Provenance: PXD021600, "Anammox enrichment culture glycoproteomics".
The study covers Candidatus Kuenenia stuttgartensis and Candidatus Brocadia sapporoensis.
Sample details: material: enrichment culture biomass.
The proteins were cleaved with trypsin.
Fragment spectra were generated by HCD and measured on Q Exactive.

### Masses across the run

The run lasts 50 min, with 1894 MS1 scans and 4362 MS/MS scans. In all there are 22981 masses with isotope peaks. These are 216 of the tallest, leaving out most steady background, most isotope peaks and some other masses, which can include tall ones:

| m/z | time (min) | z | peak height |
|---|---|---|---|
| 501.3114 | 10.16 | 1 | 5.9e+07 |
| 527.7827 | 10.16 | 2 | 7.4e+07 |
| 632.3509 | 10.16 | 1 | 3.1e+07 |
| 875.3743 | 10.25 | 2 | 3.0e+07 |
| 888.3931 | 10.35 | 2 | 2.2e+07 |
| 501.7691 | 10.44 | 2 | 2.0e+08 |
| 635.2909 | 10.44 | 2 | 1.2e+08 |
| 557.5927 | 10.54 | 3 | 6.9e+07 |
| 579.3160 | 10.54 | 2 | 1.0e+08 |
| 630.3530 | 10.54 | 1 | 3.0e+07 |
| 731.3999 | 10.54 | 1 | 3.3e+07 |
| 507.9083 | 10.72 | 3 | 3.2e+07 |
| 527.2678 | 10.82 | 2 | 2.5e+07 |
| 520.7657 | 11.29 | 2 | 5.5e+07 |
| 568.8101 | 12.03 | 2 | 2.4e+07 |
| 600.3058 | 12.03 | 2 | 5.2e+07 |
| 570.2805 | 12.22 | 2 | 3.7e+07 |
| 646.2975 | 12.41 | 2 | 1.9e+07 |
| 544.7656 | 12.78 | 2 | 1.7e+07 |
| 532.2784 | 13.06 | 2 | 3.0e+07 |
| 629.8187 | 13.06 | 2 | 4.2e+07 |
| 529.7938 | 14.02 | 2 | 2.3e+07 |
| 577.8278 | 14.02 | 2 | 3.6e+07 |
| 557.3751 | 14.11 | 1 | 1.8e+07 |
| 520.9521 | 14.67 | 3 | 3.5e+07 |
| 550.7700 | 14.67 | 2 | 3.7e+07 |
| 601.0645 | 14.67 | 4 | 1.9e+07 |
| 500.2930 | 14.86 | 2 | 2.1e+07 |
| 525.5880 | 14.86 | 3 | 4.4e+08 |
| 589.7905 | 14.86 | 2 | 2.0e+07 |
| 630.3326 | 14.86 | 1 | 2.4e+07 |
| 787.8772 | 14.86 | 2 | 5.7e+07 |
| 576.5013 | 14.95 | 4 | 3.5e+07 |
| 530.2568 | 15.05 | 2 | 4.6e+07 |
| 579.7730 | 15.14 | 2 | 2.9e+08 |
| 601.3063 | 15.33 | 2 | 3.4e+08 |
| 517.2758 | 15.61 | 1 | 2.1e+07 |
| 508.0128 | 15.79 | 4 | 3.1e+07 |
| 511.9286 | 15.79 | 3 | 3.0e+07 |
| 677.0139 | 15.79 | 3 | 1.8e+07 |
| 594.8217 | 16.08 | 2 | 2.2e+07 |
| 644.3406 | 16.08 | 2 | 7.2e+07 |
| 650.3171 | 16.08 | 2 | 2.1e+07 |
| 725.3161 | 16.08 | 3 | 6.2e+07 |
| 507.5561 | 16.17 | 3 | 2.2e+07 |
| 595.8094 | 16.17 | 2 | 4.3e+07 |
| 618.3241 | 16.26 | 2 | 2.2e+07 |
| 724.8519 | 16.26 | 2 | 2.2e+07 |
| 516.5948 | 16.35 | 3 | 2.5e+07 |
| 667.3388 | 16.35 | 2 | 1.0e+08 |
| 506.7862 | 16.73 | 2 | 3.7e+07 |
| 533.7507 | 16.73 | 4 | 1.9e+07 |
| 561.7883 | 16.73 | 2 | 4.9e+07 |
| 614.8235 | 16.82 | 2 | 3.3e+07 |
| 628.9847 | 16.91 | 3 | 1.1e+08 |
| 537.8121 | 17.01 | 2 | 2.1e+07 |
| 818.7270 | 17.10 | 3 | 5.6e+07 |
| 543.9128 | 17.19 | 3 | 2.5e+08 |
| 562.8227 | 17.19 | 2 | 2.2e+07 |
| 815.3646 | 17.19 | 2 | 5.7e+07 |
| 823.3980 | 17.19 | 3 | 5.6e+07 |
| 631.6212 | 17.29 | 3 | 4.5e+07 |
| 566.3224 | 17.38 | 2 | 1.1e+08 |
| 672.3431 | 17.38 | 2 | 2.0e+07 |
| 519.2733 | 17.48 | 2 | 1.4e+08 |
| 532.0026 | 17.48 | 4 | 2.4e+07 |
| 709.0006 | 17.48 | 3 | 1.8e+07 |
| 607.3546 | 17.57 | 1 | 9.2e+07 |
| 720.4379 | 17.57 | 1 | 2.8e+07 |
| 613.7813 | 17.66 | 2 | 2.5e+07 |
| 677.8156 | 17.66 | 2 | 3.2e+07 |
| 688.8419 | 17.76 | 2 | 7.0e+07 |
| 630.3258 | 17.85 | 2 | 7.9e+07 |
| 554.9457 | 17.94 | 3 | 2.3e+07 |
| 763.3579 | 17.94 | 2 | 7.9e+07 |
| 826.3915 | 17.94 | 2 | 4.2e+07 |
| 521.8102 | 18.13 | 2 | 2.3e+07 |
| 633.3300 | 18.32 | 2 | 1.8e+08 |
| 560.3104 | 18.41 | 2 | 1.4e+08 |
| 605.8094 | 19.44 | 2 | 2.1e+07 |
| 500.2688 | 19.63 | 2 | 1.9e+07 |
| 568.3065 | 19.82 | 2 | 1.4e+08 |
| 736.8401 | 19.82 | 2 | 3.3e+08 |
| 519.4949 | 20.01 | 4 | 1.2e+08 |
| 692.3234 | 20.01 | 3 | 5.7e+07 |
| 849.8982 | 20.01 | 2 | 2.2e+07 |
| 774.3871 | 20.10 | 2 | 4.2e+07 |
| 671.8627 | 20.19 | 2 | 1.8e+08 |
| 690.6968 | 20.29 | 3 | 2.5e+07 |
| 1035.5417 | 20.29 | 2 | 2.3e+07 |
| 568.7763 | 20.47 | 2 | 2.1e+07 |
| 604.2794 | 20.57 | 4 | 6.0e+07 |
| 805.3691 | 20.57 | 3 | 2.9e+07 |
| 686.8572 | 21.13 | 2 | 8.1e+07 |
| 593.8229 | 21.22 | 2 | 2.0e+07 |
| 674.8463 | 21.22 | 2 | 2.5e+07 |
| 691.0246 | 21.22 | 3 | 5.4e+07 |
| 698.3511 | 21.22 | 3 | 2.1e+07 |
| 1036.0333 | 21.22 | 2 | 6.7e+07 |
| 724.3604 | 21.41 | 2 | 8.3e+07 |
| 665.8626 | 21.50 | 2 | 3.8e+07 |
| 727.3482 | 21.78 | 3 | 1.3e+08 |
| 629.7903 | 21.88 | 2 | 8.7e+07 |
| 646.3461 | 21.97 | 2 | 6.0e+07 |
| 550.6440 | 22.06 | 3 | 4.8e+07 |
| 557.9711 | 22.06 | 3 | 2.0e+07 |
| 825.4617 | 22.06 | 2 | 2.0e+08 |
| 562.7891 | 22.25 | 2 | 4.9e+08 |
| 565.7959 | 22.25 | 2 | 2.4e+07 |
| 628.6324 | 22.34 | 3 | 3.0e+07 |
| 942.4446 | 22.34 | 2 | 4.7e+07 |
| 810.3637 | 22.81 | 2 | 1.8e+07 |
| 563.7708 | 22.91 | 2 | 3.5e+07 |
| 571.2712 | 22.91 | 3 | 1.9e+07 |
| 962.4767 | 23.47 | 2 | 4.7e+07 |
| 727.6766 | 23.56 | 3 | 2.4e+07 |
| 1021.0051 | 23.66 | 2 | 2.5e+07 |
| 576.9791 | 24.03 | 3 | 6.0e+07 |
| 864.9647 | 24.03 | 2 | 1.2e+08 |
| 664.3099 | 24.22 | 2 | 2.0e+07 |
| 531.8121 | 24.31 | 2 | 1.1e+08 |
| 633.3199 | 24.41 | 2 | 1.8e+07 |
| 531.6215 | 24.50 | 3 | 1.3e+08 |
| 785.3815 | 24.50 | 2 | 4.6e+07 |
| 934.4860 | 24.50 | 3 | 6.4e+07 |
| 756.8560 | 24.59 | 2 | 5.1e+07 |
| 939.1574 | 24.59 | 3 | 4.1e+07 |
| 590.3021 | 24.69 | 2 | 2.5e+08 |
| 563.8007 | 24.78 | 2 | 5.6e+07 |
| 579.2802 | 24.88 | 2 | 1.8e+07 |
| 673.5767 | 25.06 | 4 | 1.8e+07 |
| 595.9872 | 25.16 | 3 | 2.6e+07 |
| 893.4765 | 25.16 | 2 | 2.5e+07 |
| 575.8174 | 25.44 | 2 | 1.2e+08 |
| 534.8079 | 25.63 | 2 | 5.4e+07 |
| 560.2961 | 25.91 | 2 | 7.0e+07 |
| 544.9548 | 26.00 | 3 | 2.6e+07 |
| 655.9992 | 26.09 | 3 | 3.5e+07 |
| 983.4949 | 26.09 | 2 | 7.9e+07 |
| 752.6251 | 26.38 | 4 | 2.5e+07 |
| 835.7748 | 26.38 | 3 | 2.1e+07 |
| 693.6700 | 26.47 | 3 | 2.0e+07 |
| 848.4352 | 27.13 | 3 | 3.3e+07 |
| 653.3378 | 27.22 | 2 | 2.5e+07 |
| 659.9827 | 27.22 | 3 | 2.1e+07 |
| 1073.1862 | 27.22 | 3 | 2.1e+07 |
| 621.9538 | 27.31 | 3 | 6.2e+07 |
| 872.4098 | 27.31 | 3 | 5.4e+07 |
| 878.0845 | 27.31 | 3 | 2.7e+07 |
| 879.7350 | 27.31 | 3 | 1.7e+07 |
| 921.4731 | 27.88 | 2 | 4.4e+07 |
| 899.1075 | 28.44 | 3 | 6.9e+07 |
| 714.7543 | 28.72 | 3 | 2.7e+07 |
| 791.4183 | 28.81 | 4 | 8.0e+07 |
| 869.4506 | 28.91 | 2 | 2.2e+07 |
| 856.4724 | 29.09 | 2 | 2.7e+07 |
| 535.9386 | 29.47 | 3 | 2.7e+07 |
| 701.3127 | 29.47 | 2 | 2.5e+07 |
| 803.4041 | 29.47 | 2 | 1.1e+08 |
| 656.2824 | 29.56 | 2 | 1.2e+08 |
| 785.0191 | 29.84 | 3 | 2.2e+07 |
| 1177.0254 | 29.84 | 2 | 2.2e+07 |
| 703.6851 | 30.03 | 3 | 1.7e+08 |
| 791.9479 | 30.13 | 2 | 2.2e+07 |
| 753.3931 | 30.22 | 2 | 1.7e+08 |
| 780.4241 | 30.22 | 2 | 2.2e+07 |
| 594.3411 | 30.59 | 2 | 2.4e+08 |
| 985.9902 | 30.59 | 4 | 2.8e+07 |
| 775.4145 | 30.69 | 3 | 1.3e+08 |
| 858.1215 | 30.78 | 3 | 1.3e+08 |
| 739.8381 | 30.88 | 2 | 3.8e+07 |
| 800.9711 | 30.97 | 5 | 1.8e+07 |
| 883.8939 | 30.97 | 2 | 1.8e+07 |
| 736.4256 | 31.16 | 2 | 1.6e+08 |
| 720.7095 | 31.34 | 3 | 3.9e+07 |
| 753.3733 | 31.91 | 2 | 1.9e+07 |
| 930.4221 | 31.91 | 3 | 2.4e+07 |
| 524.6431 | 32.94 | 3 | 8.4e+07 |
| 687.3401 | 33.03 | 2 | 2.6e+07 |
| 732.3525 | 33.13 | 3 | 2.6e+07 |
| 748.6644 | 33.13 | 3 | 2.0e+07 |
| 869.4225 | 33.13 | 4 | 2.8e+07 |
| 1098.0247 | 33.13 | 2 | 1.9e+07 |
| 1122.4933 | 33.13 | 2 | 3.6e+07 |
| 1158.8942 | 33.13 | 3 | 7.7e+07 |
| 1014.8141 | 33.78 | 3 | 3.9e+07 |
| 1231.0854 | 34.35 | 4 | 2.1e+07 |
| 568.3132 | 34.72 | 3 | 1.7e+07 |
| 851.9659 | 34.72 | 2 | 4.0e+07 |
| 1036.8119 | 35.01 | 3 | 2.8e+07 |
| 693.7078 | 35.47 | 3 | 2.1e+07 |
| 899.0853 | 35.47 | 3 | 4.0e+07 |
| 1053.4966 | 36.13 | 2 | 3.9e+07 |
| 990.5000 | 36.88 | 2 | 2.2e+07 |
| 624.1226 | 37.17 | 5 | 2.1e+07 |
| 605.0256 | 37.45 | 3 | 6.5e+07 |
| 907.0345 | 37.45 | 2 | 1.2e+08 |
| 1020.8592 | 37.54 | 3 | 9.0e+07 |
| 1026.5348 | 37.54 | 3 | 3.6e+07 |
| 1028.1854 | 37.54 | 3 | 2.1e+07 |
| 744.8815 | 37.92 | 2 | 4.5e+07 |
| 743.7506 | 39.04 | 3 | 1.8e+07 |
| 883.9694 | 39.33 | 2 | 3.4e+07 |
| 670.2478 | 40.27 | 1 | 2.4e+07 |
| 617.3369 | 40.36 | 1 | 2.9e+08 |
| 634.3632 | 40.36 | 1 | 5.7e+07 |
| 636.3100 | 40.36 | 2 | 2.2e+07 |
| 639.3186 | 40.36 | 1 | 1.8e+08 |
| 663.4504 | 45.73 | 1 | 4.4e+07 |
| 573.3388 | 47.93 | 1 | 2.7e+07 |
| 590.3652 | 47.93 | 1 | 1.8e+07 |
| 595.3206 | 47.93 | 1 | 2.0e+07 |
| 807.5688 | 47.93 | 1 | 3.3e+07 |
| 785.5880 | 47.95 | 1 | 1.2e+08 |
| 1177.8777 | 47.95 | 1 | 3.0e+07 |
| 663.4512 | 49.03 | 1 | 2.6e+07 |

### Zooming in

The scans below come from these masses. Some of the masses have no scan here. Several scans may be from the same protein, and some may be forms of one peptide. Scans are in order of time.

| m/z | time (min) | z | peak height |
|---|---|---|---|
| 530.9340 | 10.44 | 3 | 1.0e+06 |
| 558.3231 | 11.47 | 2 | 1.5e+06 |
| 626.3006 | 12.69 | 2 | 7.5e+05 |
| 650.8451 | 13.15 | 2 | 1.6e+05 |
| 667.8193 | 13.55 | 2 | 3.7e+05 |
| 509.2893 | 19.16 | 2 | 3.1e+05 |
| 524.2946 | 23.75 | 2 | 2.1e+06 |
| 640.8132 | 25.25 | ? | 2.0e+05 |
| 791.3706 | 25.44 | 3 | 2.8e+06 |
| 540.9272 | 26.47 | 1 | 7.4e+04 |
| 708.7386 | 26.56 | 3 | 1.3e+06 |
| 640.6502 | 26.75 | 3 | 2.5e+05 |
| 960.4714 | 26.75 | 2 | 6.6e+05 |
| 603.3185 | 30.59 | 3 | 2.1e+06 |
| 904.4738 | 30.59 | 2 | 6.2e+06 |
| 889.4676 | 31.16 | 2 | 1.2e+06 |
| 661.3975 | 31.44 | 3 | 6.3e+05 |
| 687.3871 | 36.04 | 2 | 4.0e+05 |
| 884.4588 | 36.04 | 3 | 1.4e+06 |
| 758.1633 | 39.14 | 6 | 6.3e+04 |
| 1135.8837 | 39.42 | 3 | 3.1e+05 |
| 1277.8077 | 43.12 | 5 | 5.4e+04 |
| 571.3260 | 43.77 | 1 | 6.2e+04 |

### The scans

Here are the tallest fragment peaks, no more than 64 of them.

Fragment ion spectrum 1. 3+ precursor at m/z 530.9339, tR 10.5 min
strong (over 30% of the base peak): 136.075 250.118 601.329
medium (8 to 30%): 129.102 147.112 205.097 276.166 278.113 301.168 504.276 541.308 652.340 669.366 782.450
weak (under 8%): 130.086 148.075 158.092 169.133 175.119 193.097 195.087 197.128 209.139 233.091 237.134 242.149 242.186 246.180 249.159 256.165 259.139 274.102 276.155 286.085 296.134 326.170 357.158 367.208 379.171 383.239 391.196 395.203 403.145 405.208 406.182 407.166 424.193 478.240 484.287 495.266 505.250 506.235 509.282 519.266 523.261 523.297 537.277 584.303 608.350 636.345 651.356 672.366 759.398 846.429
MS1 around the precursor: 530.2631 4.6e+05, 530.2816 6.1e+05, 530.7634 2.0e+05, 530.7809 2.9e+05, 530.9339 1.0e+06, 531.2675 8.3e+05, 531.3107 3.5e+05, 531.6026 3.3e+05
Possible identities:
1. LKSGEETSSAPVETR | confident, 99%
Source protein: Exonuclease SbcC (KsCSTR_07100, Q1PZM2, Kuenenia stuttgartiensis)
Fragment annotation: {"y1-17": 158.092, "y1": 175.119, "b2": 242.186, "y2-17": 259.139, "y2": 276.166, "y5^2": 301.168, "y3": 405.208, "y4": 504.276, "y5-17": 584.303, "y5": 601.329, "y6": 672.366, "y7": 759.398, "y8": 846.429}

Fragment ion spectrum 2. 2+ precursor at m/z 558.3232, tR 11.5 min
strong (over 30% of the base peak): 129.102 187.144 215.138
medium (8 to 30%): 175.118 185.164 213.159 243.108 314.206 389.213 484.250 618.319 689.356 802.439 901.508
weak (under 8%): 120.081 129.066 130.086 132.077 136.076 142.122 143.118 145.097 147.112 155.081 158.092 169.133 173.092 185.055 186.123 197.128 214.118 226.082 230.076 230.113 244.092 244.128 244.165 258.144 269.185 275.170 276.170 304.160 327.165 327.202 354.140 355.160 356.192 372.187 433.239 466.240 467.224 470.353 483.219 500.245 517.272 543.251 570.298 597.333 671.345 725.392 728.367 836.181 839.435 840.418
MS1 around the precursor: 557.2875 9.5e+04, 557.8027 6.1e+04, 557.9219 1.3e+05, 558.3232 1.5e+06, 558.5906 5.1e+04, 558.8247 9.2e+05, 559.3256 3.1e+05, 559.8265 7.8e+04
Possible identities:
1. TIVIATQNQK | confident, 99%
Source protein: dITP/XTP pyrophosphatase (kustc1104, Q1PXA0, Kuenenia stuttgartiensis)
Fragment annotation: {"y1-18": 129.102, "y1-17": 130.086, "int(AT-28)": 145.097, "y1": 147.112, "int(AT-18)": 155.081, "int(AT)": 173.092, "int(IV-28)": 185.164, "a2": 187.144, "b2-18": 197.128, "int(IV)": 213.159, "b2": 215.138, "int(TQ)": 230.113, "int(QN)": 243.108, "y2-17": 258.144, "y2": 275.170, "b3": 314.206, "y3-17": 372.187, "y3": 389.213, "y4-17": 500.245, "y4": 517.272, "y5": 618.319, "y6-18": 671.345, "y6": 689.356, "y7": 802.439, "y8": 901.508}

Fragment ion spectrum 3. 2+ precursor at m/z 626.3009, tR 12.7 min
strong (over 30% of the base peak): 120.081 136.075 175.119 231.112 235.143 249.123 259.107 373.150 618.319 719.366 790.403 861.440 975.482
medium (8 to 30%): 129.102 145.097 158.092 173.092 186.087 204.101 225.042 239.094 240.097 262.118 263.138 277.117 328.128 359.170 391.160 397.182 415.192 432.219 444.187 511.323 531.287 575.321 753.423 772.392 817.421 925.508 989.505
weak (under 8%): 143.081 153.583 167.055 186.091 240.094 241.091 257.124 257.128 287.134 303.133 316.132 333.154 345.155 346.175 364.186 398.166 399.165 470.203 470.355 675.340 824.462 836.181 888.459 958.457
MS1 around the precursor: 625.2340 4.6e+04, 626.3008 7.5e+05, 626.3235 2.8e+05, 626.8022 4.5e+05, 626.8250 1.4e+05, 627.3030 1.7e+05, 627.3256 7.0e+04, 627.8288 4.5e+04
Possible identities:
1. EFNAATSVQER | confident, 99%
Source protein: Cytochrome c family protein (KsCSTR_29640, Q1Q5N8, Kuenenia stuttgartiensis)
Fragment annotation: {"Imm-F": 120.081, "int(AA)": 143.081, "int(AT-28)": 145.097, "y1-17": 158.092, "int(AT)": 173.092, "y1": 175.119, "int(NA)": 186.087, "a2": 249.123, "int(NAA)": 257.124, "b2-18": 259.107, "int(FN)": 262.118, "b2": 277.117, "y2-17": 287.134, "int(FNA)": 333.154, "b3-18": 373.150, "b3": 391.160, "y3-17": 415.192, "y3": 432.219, "b4-18": 444.187, "y4": 531.287, "y5": 618.319, "y6": 719.366, "y7-18": 772.392, "y7": 790.403, "y8": 861.440, "y9-17": 958.457, "y9": 975.482}

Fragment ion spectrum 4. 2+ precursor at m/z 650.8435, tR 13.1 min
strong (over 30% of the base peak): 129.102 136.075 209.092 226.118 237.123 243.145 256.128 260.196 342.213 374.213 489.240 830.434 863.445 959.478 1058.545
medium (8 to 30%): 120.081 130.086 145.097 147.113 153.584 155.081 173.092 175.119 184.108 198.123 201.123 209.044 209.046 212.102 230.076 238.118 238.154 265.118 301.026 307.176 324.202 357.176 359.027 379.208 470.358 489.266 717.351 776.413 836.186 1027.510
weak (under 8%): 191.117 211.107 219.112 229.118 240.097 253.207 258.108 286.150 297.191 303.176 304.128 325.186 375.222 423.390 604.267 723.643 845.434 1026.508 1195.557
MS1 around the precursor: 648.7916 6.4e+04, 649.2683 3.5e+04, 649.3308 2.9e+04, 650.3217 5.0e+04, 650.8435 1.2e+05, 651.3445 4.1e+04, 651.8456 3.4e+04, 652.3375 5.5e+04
Possible identities:
1. NKVELLDDAQR | confident, 99%
Source protein: PhoU domain-containing protein (KsCSTR_22780, Q1Q3G0, Kuenenia stuttgartiensis)
Fragment annotation: {"y1": 175.119, "b2-17": 226.118, "b2": 243.145, "y2-17": 286.150, "y2": 303.176, "b3-18": 324.202, "b3-17": 325.186, "b3": 342.213, "y3": 374.213, "y4": 489.240, "y5": 604.267, "y6": 717.351, "y7": 830.434, "y8": 959.478, "y9": 1058.545}
Probable second peptide in the scan: ATTYSSTVNDIK (2+, m/z 650.32): y1 147.113, b2 173.092, y2 260.196, y3 375.222, y4 489.266, y7 776.413, y8 863.445, y9 1026.508

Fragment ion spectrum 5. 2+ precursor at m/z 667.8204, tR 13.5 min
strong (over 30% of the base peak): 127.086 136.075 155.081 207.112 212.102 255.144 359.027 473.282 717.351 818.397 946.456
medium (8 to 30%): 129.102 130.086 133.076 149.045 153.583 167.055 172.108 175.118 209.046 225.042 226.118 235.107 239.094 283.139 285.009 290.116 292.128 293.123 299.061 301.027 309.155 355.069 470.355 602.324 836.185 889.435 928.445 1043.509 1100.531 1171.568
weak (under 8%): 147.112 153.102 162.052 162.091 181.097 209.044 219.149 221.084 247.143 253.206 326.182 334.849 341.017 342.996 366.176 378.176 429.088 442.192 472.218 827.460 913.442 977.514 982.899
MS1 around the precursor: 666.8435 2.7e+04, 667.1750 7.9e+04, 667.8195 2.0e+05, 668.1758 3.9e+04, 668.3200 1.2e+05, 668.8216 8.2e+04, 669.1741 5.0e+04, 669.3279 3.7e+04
Possible identities:
1. YAGPGATDEANIR | confident, 99%
Source protein: dITP/XTP pyrophosphatase (kustc1104, Q1PXA0, Kuenenia stuttgartiensis)
Fragment annotation: {"int(GP-28)": 127.086, "Imm-Y": 136.075, "int(GP)": 155.081, "y1": 175.118, "a2": 207.112, "int(GPG)": 212.102, "int(AGP)": 226.118, "b2": 235.107, "int(AGPG)": 283.139, "b3": 292.128, "int(PGATD)": 442.192, "y4": 473.282, "y5": 602.324, "y6": 717.351, "y7": 818.397, "y8": 889.435, "y9-18": 928.445, "y9": 946.456, "y10": 1043.509, "y11": 1100.531, "y12": 1171.568}

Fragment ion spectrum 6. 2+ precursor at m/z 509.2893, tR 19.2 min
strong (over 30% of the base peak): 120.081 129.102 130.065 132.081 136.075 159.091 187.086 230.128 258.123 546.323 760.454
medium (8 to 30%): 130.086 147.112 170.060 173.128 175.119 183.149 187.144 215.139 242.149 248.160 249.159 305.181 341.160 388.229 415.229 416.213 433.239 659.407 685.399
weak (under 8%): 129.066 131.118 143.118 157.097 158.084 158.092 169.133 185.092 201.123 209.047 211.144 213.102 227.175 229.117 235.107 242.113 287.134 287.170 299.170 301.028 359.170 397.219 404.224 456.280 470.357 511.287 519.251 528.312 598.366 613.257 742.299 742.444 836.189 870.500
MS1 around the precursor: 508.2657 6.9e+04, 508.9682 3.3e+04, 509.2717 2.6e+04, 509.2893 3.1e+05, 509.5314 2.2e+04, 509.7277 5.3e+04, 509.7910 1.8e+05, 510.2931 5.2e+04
Possible identities:
1. AWTILQGTK | confident, 99%
Source protein: Ribosome-binding ATPase YchF (ychF, Q1PWD1, Kuenenia stuttgartiensis)
Fragment annotation: {"y1-18": 129.102, "y1-17": 130.086, "y1": 147.112, "Imm-W": 159.091, "a2": 230.128, "y2": 248.160, "b2": 258.123, "int(QGT)": 287.134, "y3-18": 287.170, "int(LQG)": 299.170, "y3": 305.181, "b3-18": 341.160, "b3": 359.170, "y4-18": 415.229, "y4-17": 416.213, "y4": 433.239, "int(TILQ)": 456.280, "y5-18": 528.312, "y5": 546.323, "y6": 659.407, "y7-18": 742.444, "y7": 760.454}

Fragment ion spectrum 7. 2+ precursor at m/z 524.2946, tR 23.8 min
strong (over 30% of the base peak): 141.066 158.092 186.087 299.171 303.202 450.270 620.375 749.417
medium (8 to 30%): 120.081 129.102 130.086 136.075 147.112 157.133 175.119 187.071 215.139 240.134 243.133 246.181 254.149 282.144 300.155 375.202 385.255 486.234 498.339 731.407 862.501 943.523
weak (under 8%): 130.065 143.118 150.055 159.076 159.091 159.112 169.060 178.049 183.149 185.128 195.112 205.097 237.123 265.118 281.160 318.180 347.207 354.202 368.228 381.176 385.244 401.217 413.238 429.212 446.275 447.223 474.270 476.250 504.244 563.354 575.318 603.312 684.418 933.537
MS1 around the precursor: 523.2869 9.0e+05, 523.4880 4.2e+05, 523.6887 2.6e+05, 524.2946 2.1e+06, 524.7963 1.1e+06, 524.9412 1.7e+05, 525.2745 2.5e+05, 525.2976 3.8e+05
Possible identities:
1. NAIEGIFGVK | confident, 99%
Source protein: Large ribosomal subunit protein uL23 (rplW, Q1Q136, Kuenenia stuttgartiensis)
Fragment annotation: {"Imm-F": 120.081, "y1-18": 129.102, "y1-17": 130.086, "y1": 147.112, "int(AI-28)": 157.133, "a2": 158.092, "int(EG-28)": 159.076, "b2-17": 169.060, "int(AI)": 185.128, "b2": 186.087, "int(EG)": 187.071, "int(FG)": 205.097, "int(IE-28)": 215.139, "int(IE)": 243.133, "y2": 246.181, "b3-18": 281.160, "b3-17": 282.144, "b3": 299.171, "int(IEG)": 300.155, "y3": 303.202, "int(GIF)": 318.180, "int(GIFG)": 375.202, "int(IEGI)": 413.238, "int(EGIF)": 447.223, "y4": 450.270, "y5": 563.354, "y6": 620.375, "y7-18": 731.407, "y7": 749.417, "y8": 862.501, "y9": 933.537}

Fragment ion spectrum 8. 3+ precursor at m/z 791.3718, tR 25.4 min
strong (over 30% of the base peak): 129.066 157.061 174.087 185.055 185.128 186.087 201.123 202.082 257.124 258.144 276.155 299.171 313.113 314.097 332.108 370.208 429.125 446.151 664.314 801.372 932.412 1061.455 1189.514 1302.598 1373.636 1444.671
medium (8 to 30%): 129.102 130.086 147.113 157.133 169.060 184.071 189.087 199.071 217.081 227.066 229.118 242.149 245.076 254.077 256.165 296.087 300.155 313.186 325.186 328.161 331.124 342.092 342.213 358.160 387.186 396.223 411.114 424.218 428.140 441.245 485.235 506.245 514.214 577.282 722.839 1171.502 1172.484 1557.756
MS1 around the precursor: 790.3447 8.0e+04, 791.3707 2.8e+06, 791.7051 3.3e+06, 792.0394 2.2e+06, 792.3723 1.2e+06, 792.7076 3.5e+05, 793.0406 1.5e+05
Possible identities:
1. NSEDLAGQIAALQEMHSATEEK | confident, 99%
Source protein: Exonuclease SbcC (KsCSTR_07100, Q1PZM2, Kuenenia stuttgartiensis)
Fragment annotation: {"int(AG)": 129.066, "y1-18": 129.102, "y1-17": 130.086, "y1": 147.113, "int(LA-28)": 157.133, "a2": 174.087, "b2-18": 184.071, "b2-17": 185.055, "int(LA)": 185.128, "int(GQ)": 186.087, "int(SE-28)": 189.087, "int(SE-18)": 199.071, "int(DL-28)": 201.123, "b2": 202.082, "int(SE)": 217.081, "int(ED-18)": 227.066, "int(DL)": 229.118, "int(QI)": 242.149, "int(ED)": 245.076, "int(IAA)": 256.165, "int(AGQ)": 257.124, "y2-18": 258.144, "y2": 276.155, "int(GQI)": 299.171, "int(DLA)": 300.155, "b3-18": 313.113, "int(QIA)": 313.186, "b3-17": 314.097, "b3": 331.124, "int(SED)": 332.108, "int(EDL)": 358.160, "int(LAGQ)": 370.208, "y3-18": 387.186, "b4-18": 428.140, "b4-17": 429.125, "b4": 446.151, "y4": 506.245, "y5": 577.282, "y6": 664.314, "y13^2": 722.839, "y7": 801.372, "y8": 932.412, "y9": 1061.455, "y10-18": 1171.502, "y10-17": 1172.484, "y10": 1189.514, "y11": 1302.598, "y12": 1373.636, "y13": 1444.671, "y14": 1557.756}

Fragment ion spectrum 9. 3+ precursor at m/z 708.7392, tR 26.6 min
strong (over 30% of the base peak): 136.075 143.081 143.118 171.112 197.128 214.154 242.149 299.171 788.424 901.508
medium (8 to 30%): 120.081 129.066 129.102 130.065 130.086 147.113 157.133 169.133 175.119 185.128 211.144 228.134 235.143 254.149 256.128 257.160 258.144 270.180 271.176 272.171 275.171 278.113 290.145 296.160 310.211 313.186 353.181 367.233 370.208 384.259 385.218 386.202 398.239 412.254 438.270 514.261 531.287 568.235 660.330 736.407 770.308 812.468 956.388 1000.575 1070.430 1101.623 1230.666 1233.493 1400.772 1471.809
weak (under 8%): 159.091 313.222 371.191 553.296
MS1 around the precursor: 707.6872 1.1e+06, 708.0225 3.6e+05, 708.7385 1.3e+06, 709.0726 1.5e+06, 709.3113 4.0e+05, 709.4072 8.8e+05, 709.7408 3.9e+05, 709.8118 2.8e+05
Possible identities:
1. AAVGIQIAGLETVIKEQQQK | confident, 99%
Source protein: Exonuclease SbcC (KsCSTR_07100, Q1PZM2, Kuenenia stuttgartiensis)
Fragment annotation: {"int(AG)": 129.066, "y1-18": 129.102, "y1-17": 130.086, "b2": 143.081, "int(AV-28)": 143.118, "y1": 147.113, "int(IA-28)": 157.133, "int(AV)": 171.112, "int(IA)": 185.128, "a3": 214.154, "int(AVG)": 228.134, "b3": 242.149, "y2-18": 257.160, "y2-17": 258.144, "int(VGI)": 270.180, "a4": 271.176, "y2": 275.171, "b4": 299.171, "int(QIA)": 313.186, "int(QIAG)": 370.208, "int(AGLE)": 371.191, "a5": 384.259, "y3-18": 385.218, "y3-17": 386.202, "int(VGIQ)": 398.239, "b5": 412.254, "y4-17": 514.261, "y4": 531.287, "y5": 660.330, "y13^2": 736.407, "y6": 788.424, "y7": 901.508, "y8": 1000.575, "y9": 1101.623, "y10": 1230.666, "y12": 1400.772, "y13": 1471.809}

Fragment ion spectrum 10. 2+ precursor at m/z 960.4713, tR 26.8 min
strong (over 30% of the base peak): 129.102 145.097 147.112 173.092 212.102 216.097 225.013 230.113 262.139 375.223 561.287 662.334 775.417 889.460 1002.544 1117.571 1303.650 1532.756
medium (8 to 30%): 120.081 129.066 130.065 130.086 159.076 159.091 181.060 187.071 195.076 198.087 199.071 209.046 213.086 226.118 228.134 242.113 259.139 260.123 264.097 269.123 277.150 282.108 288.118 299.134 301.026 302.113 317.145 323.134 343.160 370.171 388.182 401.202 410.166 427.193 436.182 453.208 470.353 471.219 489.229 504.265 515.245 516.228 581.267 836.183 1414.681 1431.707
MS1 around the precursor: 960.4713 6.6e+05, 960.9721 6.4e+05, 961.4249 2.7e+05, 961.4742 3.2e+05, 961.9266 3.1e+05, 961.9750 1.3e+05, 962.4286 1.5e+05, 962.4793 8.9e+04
Possible identities:
1. TASQTQWDLNLTGELDK | confident, 99%
Source protein: Exonuclease SbcC (KsCSTR_07100, Q1PZM2, Kuenenia stuttgartiensis)
Fragment annotation: {"y1-18": 129.102, "y1-17": 130.086, "a2": 145.097, "y1": 147.112, "int(AS)": 159.076, "Imm-W": 159.091, "b2": 173.092, "int(GE)": 187.071, "int(SQ-18)": 198.087, "int(QT-18)": 212.102, "int(SQ)": 216.097, "int(LN)": 228.134, "int(QT)": 230.113, "b3-18": 242.113, "b3": 260.123, "y2": 262.139, "int(TGE)": 288.118, "int(SQT-18)": 299.134, "int(WD)": 302.113, "int(SQT)": 317.145, "int(DLN)": 343.160, "b4-18": 370.171, "y3": 375.223, "b4": 388.182, "int(LTGE)": 401.202, "b5-18": 471.219, "b5": 489.229, "y4": 504.265, "y5": 561.287, "y6": 662.334, "y7": 775.417, "y8": 889.460, "y9": 1002.544, "y10": 1117.571, "y11": 1303.650, "y12-17": 1414.681, "y12": 1431.707, "y13": 1532.756}

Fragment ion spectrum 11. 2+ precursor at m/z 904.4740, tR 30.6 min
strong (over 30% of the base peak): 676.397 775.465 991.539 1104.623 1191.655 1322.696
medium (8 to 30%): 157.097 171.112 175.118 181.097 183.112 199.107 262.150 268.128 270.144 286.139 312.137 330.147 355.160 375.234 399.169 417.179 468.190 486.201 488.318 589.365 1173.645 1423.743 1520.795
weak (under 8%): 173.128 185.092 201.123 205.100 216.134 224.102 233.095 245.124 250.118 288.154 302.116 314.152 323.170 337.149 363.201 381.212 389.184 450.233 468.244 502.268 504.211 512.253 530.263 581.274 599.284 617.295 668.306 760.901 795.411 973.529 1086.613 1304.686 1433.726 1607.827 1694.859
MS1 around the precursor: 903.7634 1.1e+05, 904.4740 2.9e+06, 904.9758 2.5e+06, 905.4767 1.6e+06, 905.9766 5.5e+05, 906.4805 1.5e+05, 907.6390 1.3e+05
Possible identities:
1. ISSPTMSLSEVSTLISR | confident, 99%
Source protein: Exonuclease SbcC (KsCSTR_07100, Q1PZM2, Kuenenia stuttgartiensis)
Fragment annotation: {"int(SP-28)": 157.097, "int(PT-28)": 171.112, "a2": 173.128, "y1": 175.118, "int(PT-18)": 181.097, "b2-18": 183.112, "int(SP)": 185.092, "int(PT)": 199.107, "b2": 201.123, "int(TM-28)": 205.100, "int(TM)": 233.095, "y2-17": 245.124, "y2": 262.150, "int(SPT-18)": 268.128, "b3-18": 270.144, "int(SPT)": 286.139, "b3": 288.154, "int(PTM-18)": 312.137, "int(PTM)": 330.147, "y3": 375.234, "int(SPTM)": 417.179, "b5-18": 468.244, "y4": 488.318, "int(PTMSL)": 530.263, "y5": 589.365, "b6-18": 599.284, "b6": 617.295, "y6": 676.397, "y14^2": 760.901, "y7": 775.465, "y15-18^2": 795.411, "y9-18": 973.529, "y9": 991.539, "y10-18": 1086.613, "y10": 1104.623, "y11-18": 1173.645, "y11": 1191.655, "y12-18": 1304.686, "y12": 1322.696, "y13": 1423.743, "b14": 1433.726, "y14": 1520.795, "y15": 1607.827, "y16": 1694.859}

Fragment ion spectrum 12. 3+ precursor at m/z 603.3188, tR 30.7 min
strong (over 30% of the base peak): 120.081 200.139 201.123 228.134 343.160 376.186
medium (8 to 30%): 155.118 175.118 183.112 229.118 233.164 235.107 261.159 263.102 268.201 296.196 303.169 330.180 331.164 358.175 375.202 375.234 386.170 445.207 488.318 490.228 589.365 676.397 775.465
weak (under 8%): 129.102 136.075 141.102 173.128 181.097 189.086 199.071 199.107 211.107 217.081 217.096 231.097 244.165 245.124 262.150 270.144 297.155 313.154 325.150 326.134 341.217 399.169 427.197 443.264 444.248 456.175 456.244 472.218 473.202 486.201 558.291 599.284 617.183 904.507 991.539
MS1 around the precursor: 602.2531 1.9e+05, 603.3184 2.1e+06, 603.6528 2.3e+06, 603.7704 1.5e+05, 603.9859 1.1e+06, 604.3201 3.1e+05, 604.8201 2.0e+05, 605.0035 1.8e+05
The same neutral mass as scan 11, in a different charge state and at about the same time. The peaks in common include scan 11's y1, y2, y3, y4, y5, y6, y7 and y9.
Possible identities:
1. ISSPTMSLSEVSTLISR | confident, 99%
Source protein: Exonuclease SbcC (KsCSTR_07100, Q1PZM2, Kuenenia stuttgartiensis)
Fragment annotation: {"a2": 173.128, "y1": 175.118, "b2-18": 183.112, "b2": 201.123, "y2-17": 245.124, "y2": 262.150, "b3-18": 270.144, "y3": 375.234, "y8-17^2": 444.248, "y4": 488.318, "y5": 589.365, "b6-18": 599.284, "y6": 676.397, "y7": 775.465, "y8": 904.507, "y9": 991.539}

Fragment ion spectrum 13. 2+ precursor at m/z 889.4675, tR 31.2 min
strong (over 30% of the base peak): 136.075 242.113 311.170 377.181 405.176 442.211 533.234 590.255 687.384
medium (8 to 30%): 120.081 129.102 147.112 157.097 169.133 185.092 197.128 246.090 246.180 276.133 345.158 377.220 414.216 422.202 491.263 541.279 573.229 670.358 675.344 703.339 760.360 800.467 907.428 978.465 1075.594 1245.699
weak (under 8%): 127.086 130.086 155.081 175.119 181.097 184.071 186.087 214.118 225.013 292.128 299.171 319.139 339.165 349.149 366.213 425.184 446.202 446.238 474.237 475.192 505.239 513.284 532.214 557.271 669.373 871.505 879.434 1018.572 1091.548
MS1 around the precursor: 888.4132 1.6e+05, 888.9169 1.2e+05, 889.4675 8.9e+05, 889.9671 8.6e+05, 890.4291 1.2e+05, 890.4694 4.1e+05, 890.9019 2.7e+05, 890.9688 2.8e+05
Possible identities: none found

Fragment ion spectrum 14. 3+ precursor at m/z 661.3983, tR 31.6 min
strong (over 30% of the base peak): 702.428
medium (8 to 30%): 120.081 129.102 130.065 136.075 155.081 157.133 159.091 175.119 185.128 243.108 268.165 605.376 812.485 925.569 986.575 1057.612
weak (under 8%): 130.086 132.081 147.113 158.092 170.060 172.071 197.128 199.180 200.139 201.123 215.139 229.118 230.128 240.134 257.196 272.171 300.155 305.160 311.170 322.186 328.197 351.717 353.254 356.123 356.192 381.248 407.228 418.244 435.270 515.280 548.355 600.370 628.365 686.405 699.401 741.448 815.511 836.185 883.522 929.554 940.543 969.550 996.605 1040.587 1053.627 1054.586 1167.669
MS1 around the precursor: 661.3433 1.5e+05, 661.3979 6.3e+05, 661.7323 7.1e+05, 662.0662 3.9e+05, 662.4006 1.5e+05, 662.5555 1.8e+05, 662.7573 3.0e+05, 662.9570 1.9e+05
Possible identities:
1. KKEEILAIAGNIPGIIFR | confident, 99%
Source protein: dITP/XTP pyrophosphatase (kustc1104, Q1PXA0, Kuenenia stuttgartiensis)
Fragment annotation: {"Imm-F": 120.081, "b2^2": 129.102, "int(PG)": 155.081, "int(LA-28)": 157.133, "y1-17": 158.092, "int(GN)": 172.071, "y1": 175.119, "int(LA)": 185.128, "int(AGN)": 243.108, "b2": 257.196, "int(IPG)": 268.165, "y2-17": 305.160, "y2": 322.186, "y6^2": 351.717, "int(IAGN)": 356.192, "int(IPGI)": 381.248, "y3-17": 418.244, "y3": 435.270, "b4": 515.280, "y4": 548.355, "a5": 600.370, "y5": 605.376, "b5": 628.365, "y6": 702.428, "b6": 741.448, "b7": 812.485, "y7": 815.511, "b8": 925.569, "y8": 929.554, "y9-17": 969.550, "y9": 986.575, "b9": 996.605, "y10-17": 1040.587, "b10": 1053.627, "y10": 1057.612, "b11": 1167.669}

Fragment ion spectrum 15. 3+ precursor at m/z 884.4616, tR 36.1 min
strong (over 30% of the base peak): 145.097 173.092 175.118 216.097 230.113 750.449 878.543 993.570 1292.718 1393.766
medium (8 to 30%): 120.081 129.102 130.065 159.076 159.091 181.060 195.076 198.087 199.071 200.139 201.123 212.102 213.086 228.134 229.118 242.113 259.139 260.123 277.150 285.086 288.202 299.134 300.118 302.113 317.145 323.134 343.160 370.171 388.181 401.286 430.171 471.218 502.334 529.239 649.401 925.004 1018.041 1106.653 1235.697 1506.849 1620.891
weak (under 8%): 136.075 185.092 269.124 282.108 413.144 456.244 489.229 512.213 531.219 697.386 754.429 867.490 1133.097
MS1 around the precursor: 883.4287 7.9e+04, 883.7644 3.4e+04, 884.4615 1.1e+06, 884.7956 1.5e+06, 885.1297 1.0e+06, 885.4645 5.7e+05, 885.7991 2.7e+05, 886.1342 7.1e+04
Relative to scan 10, this peptide measures about 731.43 Da heavier. The peaks in common include scan 10's b2, b3, b4 and b5. Moved by the same mass: that scan's y1 to 878.543 (y7 here), y2 to 993.570 (y8 here), y3 to 1106.653 (y9 here), y4 to 1235.697 (y10 here), y5 to 1292.718 (y11 here).
Possible identities:
1. TASQTQWDLNLTGELDKTFTLLR | confident, 99%
Source protein: Exonuclease SbcC (KsCSTR_07100, Q1PZM2, Kuenenia stuttgartiensis)
Fragment annotation: {"Imm-F": 120.081, "a2": 145.097, "int(AS)": 159.076, "Imm-W": 159.091, "b2": 173.092, "y1": 175.118, "int(SQ-18)": 198.087, "int(LN-28)": 200.139, "int(DL-28)": 201.123, "int(QT-18)": 212.102, "int(SQ)": 216.097, "int(LN)": 228.134, "int(DL)": 229.118, "int(QT)": 230.113, "b3-18": 242.113, "b3": 260.123, "y2": 288.202, "int(SQT-18)": 299.134, "int(WD)": 302.113, "int(SQT)": 317.145, "int(DLN)": 343.160, "b4-18": 370.171, "b4": 388.181, "y3": 401.286, "int(QWD)": 430.171, "int(DLNL)": 456.244, "b5-18": 471.218, "b5": 489.229, "y4": 502.334, "int(WDLN)": 529.239, "int(TQWD)": 531.219, "y5": 649.401, "y12^2": 697.386, "y6": 750.449, "y15^2": 867.490, "y7": 878.543, "y16^2": 925.004, "y8": 993.570, "y17^2": 1018.041, "y9": 1106.653, "y10": 1235.697, "y11": 1292.718, "y12": 1393.766, "y13": 1506.849, "y14": 1620.891}

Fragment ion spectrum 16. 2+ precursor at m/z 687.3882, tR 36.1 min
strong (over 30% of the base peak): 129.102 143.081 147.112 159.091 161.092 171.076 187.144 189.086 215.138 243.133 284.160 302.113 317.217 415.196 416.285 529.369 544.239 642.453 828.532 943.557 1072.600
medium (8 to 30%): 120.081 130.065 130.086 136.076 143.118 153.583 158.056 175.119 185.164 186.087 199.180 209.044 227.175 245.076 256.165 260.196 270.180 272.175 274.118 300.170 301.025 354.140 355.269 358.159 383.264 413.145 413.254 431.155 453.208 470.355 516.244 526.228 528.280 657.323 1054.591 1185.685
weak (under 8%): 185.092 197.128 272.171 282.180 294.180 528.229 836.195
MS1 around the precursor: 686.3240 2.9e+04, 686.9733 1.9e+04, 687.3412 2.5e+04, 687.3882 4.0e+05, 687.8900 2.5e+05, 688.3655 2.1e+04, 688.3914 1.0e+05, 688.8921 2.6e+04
Possible identities:
1. STLEDWILVGLK | confident, 99%
Source protein: Type II toxin-antitoxin system HicB family antitoxin (kuste2353, Q1Q6A0, Kuenenia stuttgartiensis)
Fragment annotation: {"y1-18": 129.102, "y1-17": 130.086, "y1": 147.112, "Imm-W": 159.091, "a2": 161.092, "b2-18": 171.076, "int(TL-28)": 187.144, "b2": 189.086, "int(TL-18)": 197.128, "int(IL-28)": 199.180, "int(TL)": 215.138, "int(IL)": 227.175, "int(LE)": 243.133, "int(ED)": 245.076, "y2": 260.196, "int(LVG)": 270.180, "int(WI-28)": 272.175, "int(DW-28)": 274.118, "b3-18": 284.160, "int(WI)": 300.170, "int(DW)": 302.113, "y3": 317.217, "int(LED)": 358.159, "int(ILVG)": 383.264, "int(EDW-18)": 413.145, "int(WIL)": 413.254, "int(DWI)": 415.196, "y4": 416.285, "int(EDW)": 431.155, "b5-18": 528.229, "int(DWIL)": 528.280, "y5": 529.369, "int(LEDW)": 544.239, "y6": 642.453, "y7": 828.532, "y8": 943.557, "y9-18": 1054.591, "y9": 1072.600, "y10": 1185.685}

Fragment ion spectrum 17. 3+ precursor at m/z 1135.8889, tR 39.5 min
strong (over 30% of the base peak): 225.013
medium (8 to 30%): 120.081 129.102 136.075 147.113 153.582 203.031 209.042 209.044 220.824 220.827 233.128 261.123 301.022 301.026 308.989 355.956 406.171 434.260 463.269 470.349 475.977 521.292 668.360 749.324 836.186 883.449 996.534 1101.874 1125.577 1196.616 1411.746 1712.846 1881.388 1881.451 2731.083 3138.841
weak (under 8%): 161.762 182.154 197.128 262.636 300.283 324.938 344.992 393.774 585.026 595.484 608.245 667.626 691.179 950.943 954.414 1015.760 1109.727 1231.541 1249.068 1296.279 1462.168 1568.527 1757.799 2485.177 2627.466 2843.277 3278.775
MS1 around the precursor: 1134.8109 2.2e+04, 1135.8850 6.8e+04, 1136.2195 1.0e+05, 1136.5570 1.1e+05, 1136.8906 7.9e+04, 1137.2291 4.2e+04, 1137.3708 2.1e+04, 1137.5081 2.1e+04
Possible identities:
1. GSGGFGYDPVFFVPYYNQTLAELSQFSTSVK | fairly confident, 90%
Source protein: dITP/XTP pyrophosphatase (kustc1104, Q1PXA0, Kuenenia stuttgartiensis)
Fragment annotation: {"Imm-F": 120.081, "y1-18": 129.102, "Imm-Y": 136.075, "y1": 147.113, "b5": 406.171, "y4": 434.260, "y5": 521.292, "b7-18": 608.245, "y6": 668.360, "y8": 883.449, "y9": 996.534, "y10": 1125.577, "y11": 1196.616, "b12": 1231.541}

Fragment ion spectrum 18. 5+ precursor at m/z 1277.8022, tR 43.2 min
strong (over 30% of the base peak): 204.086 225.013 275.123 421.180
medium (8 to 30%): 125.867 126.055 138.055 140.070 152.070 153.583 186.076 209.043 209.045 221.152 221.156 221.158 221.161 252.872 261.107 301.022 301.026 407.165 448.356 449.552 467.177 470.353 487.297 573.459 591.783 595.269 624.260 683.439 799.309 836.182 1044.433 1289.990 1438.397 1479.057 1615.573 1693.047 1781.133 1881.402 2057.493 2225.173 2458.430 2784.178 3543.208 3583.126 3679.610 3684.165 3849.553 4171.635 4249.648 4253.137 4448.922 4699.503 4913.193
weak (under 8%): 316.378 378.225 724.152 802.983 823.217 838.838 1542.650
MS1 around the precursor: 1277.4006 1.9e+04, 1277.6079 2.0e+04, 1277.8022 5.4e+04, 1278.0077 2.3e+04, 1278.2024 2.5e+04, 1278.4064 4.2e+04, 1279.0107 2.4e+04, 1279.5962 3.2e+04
Possible identities: not identified

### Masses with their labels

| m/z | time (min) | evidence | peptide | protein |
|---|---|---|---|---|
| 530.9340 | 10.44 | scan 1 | LKSGEETSSAPVETR | Exonuclease SbcC (Q1PZM2) |
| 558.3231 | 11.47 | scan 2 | TIVIATQNQK | dITP/XTP pyrophosphatase (Q1PXA0) |
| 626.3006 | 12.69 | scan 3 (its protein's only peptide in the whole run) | EFNAATSVQER | Cytochrome c family protein (Q1Q5N8) (rests on one peptide) |
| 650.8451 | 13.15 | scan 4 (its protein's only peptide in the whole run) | NKVELLDDAQR | PhoU domain-containing protein (Q1Q3G0) (rests on one peptide) |
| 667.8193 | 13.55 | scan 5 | YAGPGATDEANIR | dITP/XTP pyrophosphatase (Q1PXA0) |
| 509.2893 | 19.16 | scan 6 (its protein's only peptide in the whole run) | AWTILQGTK | ychF (rests on one peptide) |
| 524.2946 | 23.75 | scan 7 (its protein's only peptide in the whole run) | NAIEGIFGVK | rplW (rests on one peptide) |
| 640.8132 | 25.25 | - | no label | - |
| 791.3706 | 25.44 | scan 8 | NSEDLAGQIAALQEMHSATEEK | Exonuclease SbcC (Q1PZM2) |
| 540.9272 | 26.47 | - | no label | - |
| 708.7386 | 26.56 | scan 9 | AAVGIQIAGLETVIKEQQQK | Exonuclease SbcC (Q1PZM2) |
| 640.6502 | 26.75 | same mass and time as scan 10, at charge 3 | TASQTQWDLNLTGELDK | Exonuclease SbcC (Q1PZM2) |
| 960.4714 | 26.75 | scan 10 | TASQTQWDLNLTGELDK | Exonuclease SbcC (Q1PZM2) |
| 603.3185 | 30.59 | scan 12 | ISSPTMSLSEVSTLISR | Exonuclease SbcC (Q1PZM2) |
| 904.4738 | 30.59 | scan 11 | ISSPTMSLSEVSTLISR | Exonuclease SbcC (Q1PZM2) |
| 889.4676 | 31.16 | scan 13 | no label | - |
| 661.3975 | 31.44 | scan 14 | KKEEILAIAGNIPGIIFR | dITP/XTP pyrophosphatase (Q1PXA0) |
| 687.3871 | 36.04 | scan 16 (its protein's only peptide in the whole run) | STLEDWILVGLK | Type II toxin-antitoxin system HicB family antitoxin (Q1Q6A0) (rests on one peptide) |
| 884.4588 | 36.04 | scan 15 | TASQTQWDLNLTGELDKTFTLLR | Exonuclease SbcC (Q1PZM2) |
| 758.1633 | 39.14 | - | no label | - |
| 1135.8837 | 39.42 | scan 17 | GSGGFGYDPVFFVPYYNQTLAELSQFSTSVK | dITP/XTP pyrophosphatase (Q1PXA0) |
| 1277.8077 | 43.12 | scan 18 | no label | - |
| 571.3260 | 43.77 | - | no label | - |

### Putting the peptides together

- Scans 1, 8, 9, 10, 11, 12 and 15: 6 peptides of Exonuclease SbcC (KsCSTR_07100, Q1PZM2, Kuenenia stuttgartiensis). These scans cover residues 107-126, 133-154, 204-241 and 244-260 of its 269 residues.
- Scans 2, 5, 14 and 17: 4 peptides of dITP/XTP pyrophosphatase (kustc1104, Q1PXA0, Kuenenia stuttgartiensis). These scans cover residues 12-39, 99-111 and 159-189 of its 213 residues.